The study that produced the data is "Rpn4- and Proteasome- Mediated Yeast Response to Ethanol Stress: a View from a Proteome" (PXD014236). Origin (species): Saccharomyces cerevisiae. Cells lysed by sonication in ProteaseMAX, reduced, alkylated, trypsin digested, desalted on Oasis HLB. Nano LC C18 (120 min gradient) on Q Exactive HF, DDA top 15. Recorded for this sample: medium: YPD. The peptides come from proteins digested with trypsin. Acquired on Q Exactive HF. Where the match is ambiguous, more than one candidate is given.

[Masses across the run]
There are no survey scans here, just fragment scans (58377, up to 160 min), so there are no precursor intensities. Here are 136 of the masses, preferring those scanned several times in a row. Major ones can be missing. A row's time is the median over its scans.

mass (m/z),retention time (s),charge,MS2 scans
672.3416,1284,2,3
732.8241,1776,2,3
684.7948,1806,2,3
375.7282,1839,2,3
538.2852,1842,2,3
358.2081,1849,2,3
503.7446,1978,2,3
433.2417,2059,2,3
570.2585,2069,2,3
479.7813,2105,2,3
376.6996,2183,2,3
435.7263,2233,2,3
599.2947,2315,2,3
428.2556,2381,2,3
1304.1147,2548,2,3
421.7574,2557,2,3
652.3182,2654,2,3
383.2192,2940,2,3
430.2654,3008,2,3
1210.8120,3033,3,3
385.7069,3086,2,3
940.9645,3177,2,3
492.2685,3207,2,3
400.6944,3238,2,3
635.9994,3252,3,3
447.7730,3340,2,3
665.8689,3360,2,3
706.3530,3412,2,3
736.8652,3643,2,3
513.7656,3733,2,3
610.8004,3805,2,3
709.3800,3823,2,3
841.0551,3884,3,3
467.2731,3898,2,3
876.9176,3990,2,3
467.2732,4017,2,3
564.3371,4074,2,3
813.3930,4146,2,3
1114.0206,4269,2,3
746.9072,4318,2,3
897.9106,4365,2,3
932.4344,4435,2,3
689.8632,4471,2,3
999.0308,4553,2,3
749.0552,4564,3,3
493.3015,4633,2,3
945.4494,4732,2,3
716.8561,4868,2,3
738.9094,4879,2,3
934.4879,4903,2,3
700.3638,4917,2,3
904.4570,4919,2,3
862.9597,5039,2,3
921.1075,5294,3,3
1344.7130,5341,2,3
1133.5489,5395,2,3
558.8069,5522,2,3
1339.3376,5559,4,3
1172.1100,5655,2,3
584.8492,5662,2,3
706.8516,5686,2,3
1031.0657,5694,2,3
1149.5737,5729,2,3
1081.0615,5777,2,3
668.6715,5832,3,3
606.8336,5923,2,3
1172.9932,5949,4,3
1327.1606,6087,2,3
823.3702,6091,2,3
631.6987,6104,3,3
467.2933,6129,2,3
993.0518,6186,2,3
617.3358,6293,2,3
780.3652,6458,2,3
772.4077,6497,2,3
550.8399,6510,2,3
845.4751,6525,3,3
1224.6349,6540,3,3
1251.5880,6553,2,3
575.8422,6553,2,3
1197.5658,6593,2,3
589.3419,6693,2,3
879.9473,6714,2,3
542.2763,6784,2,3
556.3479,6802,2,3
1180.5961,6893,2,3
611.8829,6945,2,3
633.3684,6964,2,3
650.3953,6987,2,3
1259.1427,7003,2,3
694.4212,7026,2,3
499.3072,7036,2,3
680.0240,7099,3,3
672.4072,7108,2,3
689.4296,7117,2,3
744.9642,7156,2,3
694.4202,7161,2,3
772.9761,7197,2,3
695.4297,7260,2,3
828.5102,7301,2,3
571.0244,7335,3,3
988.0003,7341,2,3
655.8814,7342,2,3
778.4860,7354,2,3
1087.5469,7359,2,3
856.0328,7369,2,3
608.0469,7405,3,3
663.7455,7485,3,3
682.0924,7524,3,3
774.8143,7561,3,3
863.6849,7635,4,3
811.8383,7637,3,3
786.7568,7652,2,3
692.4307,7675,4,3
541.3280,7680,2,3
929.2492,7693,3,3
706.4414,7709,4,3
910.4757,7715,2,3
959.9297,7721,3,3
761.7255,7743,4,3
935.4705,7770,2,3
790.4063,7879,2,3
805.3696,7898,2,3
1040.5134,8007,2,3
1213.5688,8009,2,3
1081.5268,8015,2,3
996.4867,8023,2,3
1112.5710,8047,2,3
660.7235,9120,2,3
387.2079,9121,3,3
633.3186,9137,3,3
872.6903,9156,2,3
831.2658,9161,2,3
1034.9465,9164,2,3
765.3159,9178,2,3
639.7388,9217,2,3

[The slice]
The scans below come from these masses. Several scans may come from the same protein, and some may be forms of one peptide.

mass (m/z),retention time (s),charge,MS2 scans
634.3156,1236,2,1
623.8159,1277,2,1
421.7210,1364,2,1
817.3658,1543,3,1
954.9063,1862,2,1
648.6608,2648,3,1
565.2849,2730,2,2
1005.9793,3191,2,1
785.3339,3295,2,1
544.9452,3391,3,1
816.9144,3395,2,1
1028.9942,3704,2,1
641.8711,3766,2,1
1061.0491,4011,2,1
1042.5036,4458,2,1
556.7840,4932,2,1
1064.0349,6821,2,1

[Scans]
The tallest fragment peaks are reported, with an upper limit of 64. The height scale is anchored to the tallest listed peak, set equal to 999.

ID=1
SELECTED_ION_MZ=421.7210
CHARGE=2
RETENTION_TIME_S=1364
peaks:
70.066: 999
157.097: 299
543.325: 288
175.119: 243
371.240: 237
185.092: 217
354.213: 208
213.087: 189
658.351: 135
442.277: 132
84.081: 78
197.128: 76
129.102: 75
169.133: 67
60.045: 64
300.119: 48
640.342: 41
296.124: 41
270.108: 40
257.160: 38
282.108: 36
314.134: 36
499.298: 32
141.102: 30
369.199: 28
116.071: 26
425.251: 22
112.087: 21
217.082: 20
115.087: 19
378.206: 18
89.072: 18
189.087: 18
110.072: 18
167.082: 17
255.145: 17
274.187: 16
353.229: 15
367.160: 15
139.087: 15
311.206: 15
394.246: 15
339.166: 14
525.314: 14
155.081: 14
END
Potential peptides:
#1 SPDTAPVR (almost certain)
Fragment matches: a1 60.045, immonium P 70.066, immonium R-17 112.087, a2 157.097, b2-18 167.082, internal-PV-28 169.133, y1 175.119, b2 185.092, internal-DT-28 189.087, internal-PV 197.128, internal-PD 213.087, internal-DT 217.082, y2-17 257.160, y2 274.187, b3-18 282.108, internal-PDT-18 296.124, b3 300.119, internal-PDT 314.134, y3-18 353.229, y3-17 354.213, y7-18(2+) 369.199, y3 371.240, y7(2+) 378.206, y4-17 425.251, y4 442.277, y5-18 525.314, y5 543.325, y6-18 640.342, y6 658.351

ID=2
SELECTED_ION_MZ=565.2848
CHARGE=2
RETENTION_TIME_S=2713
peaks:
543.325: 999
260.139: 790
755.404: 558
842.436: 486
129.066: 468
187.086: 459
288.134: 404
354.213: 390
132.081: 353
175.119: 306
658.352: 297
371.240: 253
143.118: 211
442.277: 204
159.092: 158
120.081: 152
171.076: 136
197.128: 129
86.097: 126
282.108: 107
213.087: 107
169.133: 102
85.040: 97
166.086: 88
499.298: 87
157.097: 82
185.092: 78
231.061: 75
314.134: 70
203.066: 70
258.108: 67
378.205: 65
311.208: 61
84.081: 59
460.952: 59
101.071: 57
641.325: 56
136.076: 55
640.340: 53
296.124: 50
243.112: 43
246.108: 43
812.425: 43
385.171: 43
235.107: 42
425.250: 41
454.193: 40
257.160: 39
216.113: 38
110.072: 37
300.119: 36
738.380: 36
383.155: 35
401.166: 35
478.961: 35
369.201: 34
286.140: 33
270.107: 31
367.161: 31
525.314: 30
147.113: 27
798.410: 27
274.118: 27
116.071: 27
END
Relative to scan 1, this peptide measures about 287.13 Da heavier. The peaks in common include scan 1's y1, y3, y4, y5, y6 and y7(2+).
Potential peptides:
#1 TWSPDTAPVR (almost certain)
Fragment matches: internal-SP-28 157.097, immonium W 159.092, internal-PV-28 169.133, y1 175.119, internal-SP 185.092, internal-PV 197.128, internal-PD 213.087, y2-17 257.160, a2 260.139, internal-WS 274.118, internal-SPD-18 282.108, b2 288.134, internal-PDT-18 296.124, internal-SPD 300.119, internal-PDT 314.134, y3-17 354.213, y7-18(2+) 369.201, y3 371.240, y7(2+) 378.205, internal-PDTA 385.171, internal-SPDT 401.166, y4-17 425.250, y4 442.277, y5-18 525.314, y5 543.325, y6-18 640.340, y6-17 641.325, y6 658.352, y7-17 738.380, y7 755.404, y8 842.436

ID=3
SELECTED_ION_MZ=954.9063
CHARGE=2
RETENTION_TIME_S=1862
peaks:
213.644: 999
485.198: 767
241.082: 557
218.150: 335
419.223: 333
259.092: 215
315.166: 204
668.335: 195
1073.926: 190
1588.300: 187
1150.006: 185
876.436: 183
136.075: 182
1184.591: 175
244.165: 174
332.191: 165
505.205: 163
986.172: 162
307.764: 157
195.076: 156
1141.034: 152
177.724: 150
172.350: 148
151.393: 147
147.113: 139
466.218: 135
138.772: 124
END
Potential peptides:
#1 EEEYDETHETNISNAK (highly likely)
Fragment matches: immonium Y 136.075, y1 147.113, y2 218.150, b2-18 241.082, b2 259.092, y3-17 315.166, y3 332.191, y4 419.223, y8 876.436

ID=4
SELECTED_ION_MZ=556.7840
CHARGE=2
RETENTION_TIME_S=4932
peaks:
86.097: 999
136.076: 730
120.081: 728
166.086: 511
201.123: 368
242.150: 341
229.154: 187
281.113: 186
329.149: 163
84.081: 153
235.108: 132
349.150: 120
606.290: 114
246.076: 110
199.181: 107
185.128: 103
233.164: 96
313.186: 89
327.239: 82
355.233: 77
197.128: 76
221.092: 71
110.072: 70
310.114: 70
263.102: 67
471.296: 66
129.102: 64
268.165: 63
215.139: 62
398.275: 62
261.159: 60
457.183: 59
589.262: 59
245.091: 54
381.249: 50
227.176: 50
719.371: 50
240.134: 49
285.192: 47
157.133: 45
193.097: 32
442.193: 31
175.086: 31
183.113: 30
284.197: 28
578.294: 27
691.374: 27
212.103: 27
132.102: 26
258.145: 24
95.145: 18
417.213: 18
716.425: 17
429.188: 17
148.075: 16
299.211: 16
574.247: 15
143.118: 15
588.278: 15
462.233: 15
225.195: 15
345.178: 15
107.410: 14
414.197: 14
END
Potential peptides: no peptide assigned

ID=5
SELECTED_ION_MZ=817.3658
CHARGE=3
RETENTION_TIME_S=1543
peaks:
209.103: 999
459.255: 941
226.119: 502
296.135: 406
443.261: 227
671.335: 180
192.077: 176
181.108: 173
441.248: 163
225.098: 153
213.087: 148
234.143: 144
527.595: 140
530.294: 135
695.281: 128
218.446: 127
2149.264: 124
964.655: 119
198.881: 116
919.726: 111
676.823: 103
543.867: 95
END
Potential peptides:
#1 AHSPQTDLKDDHDESTPDPQSK with an M+2 precursor (about even)
#2 AHSPQ[Deamidated]TDLKDDHDESTPDPQSK with an M+1 precursor (less likely)
A deamidated peptide is hard to tell from a heavier isotope of the unmodified one.
Fragment matches, taking the likeliest candidate: a2 181.108, b2 209.103, internal-PD 213.087, internal-HS 225.098, internal-PQ 226.119, y2 234.143, b3 296.135, y4-18 441.248, y4 459.255, y6 671.335

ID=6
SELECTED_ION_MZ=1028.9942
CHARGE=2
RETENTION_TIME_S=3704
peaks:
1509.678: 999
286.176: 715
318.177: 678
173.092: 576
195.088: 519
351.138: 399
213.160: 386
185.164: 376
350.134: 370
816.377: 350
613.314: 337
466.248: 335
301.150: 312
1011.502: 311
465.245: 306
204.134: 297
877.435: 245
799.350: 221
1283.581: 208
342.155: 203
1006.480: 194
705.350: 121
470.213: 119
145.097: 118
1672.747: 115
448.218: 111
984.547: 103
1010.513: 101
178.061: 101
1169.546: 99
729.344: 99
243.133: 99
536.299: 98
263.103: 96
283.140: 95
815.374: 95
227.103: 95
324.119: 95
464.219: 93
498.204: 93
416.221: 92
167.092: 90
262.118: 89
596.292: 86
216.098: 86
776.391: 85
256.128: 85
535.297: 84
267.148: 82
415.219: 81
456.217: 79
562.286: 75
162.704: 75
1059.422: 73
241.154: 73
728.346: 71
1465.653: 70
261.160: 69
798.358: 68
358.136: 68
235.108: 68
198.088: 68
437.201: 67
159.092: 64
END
Potential peptides:
#1 TALVYPENYETASVNTER (almost certain)
Fragment matches: a2 145.097, b2 173.092, internal-SVN-18 283.140, b3 286.176, internal-SVN 301.150, y6 705.350, y7 776.391, y8 877.435, y9 1006.480, y10 1169.546, y11 1283.581, y13 1509.678, y14 1672.747

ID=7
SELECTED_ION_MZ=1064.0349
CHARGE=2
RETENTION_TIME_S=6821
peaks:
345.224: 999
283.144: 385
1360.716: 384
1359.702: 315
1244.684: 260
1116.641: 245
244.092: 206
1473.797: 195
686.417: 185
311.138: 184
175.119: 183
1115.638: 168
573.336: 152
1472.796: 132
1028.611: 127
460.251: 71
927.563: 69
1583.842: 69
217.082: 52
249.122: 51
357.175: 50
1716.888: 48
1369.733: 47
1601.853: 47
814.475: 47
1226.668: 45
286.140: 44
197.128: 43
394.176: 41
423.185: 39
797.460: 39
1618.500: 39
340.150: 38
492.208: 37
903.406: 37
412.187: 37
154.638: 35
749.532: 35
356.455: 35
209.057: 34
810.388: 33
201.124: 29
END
Potential peptides:
#1 YFTDQLDESTLQLLDGLR (almost certain)
Fragment matches: y1 175.119, internal-TD 217.082, internal-DQ 244.092, internal-FT 249.122, a2 283.144, internal-LDG 286.140, b2 311.138, y3 345.224, internal-DQL 357.175, b3-18 394.176, b3 412.187, y4 460.251, internal-FTDQ 492.208, y5 573.336, y6 686.417, y7 814.475, y8 927.563, y9 1028.611, y10 1115.638, y11-18 1226.668, y11 1244.684, y12 1359.702, y12 iso1 1360.716, y13 1472.796, y13 iso1 1473.797

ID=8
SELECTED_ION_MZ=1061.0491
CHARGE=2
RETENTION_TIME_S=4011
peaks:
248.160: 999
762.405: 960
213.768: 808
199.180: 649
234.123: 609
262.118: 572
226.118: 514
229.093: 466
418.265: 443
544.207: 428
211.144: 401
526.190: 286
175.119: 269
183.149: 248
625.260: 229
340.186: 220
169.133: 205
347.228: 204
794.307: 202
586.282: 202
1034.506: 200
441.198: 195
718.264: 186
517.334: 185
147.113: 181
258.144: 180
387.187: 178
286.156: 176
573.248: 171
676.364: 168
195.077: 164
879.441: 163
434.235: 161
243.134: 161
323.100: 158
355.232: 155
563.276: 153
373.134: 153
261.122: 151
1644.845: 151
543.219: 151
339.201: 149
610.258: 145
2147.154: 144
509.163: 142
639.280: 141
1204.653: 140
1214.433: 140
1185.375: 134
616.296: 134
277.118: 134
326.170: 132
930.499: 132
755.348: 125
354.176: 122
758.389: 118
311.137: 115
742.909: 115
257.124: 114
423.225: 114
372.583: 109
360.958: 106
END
Potential peptides:
#1 NFTNEEVKEEQAALVAVTK with an M+1 precursor (highly likely)
Fragment matches: y1 147.113, a2 234.123, y2 248.160, b2 262.118, y3 347.228, internal-AALV 355.232, internal-NEE 373.134, internal-KEE 387.187, y4 418.265, y5 517.334, b6-17 718.264

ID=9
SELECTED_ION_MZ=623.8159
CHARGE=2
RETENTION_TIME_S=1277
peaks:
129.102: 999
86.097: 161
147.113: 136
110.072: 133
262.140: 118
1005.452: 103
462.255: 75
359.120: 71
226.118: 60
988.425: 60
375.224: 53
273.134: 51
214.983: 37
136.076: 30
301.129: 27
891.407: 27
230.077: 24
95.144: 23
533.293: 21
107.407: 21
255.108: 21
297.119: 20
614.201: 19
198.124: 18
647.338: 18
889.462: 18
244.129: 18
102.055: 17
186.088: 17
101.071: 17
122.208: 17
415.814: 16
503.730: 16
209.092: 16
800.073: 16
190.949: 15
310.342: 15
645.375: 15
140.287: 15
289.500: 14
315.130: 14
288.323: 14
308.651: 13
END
Potential peptides:
#1 LKNDENASLDK (almost certain)
Fragment matches: immonium L/I 86.097, immonium E 102.055, y1-18 129.102, y1 147.113, y2-18 244.129, y2 262.140, internal-ENA-18 297.119, internal-ENA 315.130, internal-NDE 359.120, y3 375.224, y4 462.255, y5 533.293, y6 647.338, y8 891.407, y9-17 988.425, y9 1005.452

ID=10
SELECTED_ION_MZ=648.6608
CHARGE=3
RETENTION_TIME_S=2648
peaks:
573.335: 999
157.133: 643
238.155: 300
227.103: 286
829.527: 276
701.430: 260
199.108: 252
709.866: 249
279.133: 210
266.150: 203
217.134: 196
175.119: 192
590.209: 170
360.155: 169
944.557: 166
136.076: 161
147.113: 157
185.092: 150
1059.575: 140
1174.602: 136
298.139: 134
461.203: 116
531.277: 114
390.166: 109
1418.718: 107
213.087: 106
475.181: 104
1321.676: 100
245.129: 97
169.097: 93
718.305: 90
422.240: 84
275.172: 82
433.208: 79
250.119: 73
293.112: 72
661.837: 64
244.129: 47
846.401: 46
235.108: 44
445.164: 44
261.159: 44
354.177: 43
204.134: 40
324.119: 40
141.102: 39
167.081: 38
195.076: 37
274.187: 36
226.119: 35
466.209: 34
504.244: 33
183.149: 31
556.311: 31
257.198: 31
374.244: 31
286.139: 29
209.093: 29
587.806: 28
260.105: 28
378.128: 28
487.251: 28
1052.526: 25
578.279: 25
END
Potential peptides:
#1 AIDPEPFDDDKKPSTLR (almost certain)
Fragment matches: a2 157.133, internal-PS-18 167.081, y1 175.119, internal-PS 185.092, internal-PE-28 199.108, internal-PE-18 209.093, internal-DP 213.087, internal-PF-28 217.134, internal-PE 227.103, internal-DK 244.129, internal-PF 245.129, internal-KK 257.198, internal-PST 286.139, internal-PFD 360.155, internal-FDD 378.128, internal-PFDD 475.181, internal-DDKK 487.251, y5-17 556.311, y5 573.335, y10(2+) 587.806, internal-PFDDD 590.209, y6 701.430, y12(2+) 709.866, internal-PFDDDK 718.305, y7 829.527, y8 944.557, y9 1059.575, y10 1174.602, y11 1321.676, y12 1418.718

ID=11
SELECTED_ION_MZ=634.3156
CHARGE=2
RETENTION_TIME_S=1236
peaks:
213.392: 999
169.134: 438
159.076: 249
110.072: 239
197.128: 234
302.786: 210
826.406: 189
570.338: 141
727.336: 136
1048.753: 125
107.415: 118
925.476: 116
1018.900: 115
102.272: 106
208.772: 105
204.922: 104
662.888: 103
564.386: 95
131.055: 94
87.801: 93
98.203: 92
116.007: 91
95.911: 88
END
Potential peptides:
#1 SASPVVGEHQEK (highly likely)
Fragment matches: immonium H 110.072, b2 159.076, y6 727.336, y7 826.406, y8 925.476

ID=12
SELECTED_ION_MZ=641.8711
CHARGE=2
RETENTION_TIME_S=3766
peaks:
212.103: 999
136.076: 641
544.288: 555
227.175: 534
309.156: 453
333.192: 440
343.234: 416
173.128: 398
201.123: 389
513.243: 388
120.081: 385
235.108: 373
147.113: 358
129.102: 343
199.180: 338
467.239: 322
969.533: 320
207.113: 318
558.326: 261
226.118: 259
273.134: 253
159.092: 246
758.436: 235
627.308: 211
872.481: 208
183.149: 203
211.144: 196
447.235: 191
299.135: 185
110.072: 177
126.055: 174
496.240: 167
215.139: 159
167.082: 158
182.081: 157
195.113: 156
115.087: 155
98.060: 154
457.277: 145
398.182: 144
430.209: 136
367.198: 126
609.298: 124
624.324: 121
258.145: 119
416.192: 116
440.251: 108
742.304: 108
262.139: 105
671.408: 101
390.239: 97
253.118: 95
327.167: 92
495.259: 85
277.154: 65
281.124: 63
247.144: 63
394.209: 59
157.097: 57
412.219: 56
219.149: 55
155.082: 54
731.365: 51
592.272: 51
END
Potential peptides:
#1 ISIPNSITNPVK (almost certain)
Fragment matches: y1-18 129.102, y1 147.113, a2 173.128, b2 201.123, internal-PNS-18 281.124, internal-PNS 299.135, y3 343.234, internal-SIPN 412.219, y4-17 440.251, y4 457.277, y5 558.326, internal-PNSITN 627.308, y6 671.408, y7 758.436, y8 872.481, y9 969.533

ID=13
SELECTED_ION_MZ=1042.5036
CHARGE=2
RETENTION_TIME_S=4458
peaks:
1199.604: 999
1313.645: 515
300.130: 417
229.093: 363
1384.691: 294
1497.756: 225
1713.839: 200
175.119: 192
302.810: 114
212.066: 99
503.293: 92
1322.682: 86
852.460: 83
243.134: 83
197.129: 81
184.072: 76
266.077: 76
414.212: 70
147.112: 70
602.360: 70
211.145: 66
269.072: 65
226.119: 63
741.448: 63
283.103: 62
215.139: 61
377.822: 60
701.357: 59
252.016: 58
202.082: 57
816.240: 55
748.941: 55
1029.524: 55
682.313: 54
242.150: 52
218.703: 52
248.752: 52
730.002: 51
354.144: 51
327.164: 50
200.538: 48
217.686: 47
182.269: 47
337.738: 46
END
Potential peptides:
#1 NNAASELANPYSSYVSQIR (almost certain)
Fragment matches: y1 175.119, b2-17 212.066, internal-EL-28 215.139, b2 229.093, internal-QI 242.150, internal-EL 243.134, b3-17 283.103, b3 300.130, b4-17 354.144, y4 503.293, y5 602.360, b7-18 682.313, y7 852.460, y10 1199.604, y11 1313.645, y12 1384.691, y13 1497.756, y15 1713.839

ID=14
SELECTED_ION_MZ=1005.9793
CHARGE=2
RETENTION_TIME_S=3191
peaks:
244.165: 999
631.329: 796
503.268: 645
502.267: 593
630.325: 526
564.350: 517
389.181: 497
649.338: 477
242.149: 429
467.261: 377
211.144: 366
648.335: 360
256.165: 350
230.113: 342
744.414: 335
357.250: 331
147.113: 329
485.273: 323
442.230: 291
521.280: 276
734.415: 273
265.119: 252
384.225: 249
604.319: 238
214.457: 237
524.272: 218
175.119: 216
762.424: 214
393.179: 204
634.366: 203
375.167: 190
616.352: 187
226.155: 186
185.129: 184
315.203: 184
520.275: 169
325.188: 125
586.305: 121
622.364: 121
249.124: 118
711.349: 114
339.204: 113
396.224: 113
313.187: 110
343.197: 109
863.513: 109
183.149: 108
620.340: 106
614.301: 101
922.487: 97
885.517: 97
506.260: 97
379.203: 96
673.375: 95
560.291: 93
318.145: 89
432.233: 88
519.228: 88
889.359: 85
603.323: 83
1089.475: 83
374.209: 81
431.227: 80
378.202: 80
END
Potential peptides:
#1 KGDEESGADTVTSPITFEK (highly likely)
Fragment matches: y1 147.113, y4-18 506.260, y4 524.272, y5-17 620.340, y6 734.415, b9 889.359, y8 922.487, b11 1089.475

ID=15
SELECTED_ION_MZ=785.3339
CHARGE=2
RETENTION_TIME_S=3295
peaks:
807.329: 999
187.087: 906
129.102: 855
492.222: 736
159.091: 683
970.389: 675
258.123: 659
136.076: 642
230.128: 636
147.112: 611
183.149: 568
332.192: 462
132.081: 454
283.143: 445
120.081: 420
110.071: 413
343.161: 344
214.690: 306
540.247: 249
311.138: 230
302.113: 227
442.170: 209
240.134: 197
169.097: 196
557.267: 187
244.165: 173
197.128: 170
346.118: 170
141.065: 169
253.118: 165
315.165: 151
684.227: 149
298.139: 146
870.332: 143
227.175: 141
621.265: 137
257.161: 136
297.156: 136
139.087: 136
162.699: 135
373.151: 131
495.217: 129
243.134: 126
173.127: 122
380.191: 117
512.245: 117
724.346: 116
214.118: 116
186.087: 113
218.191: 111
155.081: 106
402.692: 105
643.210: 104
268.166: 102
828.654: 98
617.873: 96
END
Potential peptides:
#1 AWDNLYGEEC[Carbamidomethyl]GQK (almost certain)
Fragment matches: y1-18 129.102, immonium Y 136.076, y1 147.112, immonium W 159.091, a2 230.128, y2-18 257.161, b2 258.123, y3-17 315.165, y3 332.192, internal-DNL 343.161, internal-C[Carbamidomethyl]GQ 346.118, b3 373.151, y4 492.222, y5 621.265, y7 807.329, y8 970.389

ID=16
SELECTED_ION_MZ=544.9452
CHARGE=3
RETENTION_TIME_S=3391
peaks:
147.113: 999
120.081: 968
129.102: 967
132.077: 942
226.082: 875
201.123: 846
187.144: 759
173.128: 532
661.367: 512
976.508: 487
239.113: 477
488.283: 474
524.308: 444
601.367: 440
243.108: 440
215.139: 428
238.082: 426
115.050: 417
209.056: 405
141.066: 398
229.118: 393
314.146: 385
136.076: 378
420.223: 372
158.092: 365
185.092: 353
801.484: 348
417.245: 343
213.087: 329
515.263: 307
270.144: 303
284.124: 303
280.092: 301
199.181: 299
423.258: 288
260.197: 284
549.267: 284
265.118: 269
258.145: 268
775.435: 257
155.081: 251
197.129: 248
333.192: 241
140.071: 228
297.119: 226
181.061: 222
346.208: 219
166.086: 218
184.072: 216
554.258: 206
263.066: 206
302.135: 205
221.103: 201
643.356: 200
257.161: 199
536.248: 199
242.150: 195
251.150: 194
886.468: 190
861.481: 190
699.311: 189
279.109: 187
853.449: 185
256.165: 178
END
Potential peptides:
#1 NQAETLDSIHTYLK (almost certain)
Fragment matches: y1-18 129.102, immonium Y 136.076, y1 147.113, b2-17 226.082, b2 243.108, y2 260.197, internal-AET-18 284.124, b3-17 297.119, internal-AET 302.135, b3 314.146, y3 423.258, internal-IHTY 515.263, y4 524.308, y5-18 643.356, y5 661.367, y7 861.481, y8 976.508

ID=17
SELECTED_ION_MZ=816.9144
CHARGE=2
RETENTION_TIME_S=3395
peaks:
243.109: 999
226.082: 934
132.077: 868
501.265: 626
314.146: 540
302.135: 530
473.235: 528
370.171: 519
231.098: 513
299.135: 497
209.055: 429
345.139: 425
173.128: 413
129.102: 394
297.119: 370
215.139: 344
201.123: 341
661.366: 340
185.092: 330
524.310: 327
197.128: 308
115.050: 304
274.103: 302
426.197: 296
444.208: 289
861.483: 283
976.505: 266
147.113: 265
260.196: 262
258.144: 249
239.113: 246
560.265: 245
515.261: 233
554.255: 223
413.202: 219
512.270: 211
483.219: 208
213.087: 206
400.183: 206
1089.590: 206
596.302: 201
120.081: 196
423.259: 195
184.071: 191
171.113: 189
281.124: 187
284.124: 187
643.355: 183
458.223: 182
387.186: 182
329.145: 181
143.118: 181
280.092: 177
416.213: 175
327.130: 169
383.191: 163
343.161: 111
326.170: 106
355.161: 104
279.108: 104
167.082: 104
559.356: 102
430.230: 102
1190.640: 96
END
Same neutral mass as scan 16, at another charge and at about the same time. The peaks in common include that scan's b3, y1, y2, y3, y4, y5, y7 and y8.
Potential peptides:
#1 NQAETLDSIHTYLK (almost certain)
Fragment matches: y1-18 129.102, y1 147.113, b2-17 226.082, b2 243.109, y2 260.196, internal-AET-18 284.124, b3-17 297.119, internal-AET 302.135, b3 314.146, internal-QAE 329.145, y3 423.259, internal-IHTY 515.261, y4 524.310, y5-18 643.355, y5 661.366, y7 861.483, y8 976.505, y9 1089.590, y10 1190.640

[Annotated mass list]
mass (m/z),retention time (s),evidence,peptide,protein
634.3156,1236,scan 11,SASPVVGEHQEK,KIN2
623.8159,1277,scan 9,LKNDENASLDK,YLR287C
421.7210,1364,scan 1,SPDTAPVR,COF1
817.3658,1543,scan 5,AHSPQTDLKDDHDESTPDPQSK with an M+2 precursor (only a guess),"NUP100, if the peptide is right"
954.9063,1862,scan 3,EEEYDETHETNISNAK,NUP60
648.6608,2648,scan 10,AIDPEPFDDDKKPSTLR,FPR4
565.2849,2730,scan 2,TWSPDTAPVR,COF1
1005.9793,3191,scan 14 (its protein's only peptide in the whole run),KGDEESGADTVTSPITFEK,PIB2 (rests on one peptide)
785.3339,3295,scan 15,AWDNLYGEEC[Carbamidomethyl]GQK,TRM1
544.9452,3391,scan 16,NQAETLDSIHTYLK,YLR287C
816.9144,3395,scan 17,NQAETLDSIHTYLK,YLR287C
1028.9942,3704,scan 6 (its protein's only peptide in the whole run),TALVYPENYETASVNTER,FAP1 (rests on one peptide)
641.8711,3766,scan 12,ISIPNSITNPVK,NUP100
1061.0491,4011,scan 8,NFTNEEVKEEQAALVAVTK with an M+1 precursor,YLR287C
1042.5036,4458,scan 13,NNAASELANPYSSYVSQIR,NUP60
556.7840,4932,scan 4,no label,-
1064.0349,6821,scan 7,YFTDQLDESTLQLLDGLR,YLR287C

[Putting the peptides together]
- Scans 1 and 2: 2 peptides of Cofilin (COF1, Q03048). These scans cover residues 87-96 of its 143 residues.
- Scans 3 and 13: 2 peptides of Nucleoporin NUP60 (NUP60, P39705). These scans cover residues 106-121 and 288-306 of its 539 residues.
- Scans 7, 8, 9, 16 and 17: 4 peptides of Uncharacterized protein YLR287C (YLR287C, Q05881). These scans cover residues 113-130, 140-150, 274-287 and 306-324 of its 355 residues.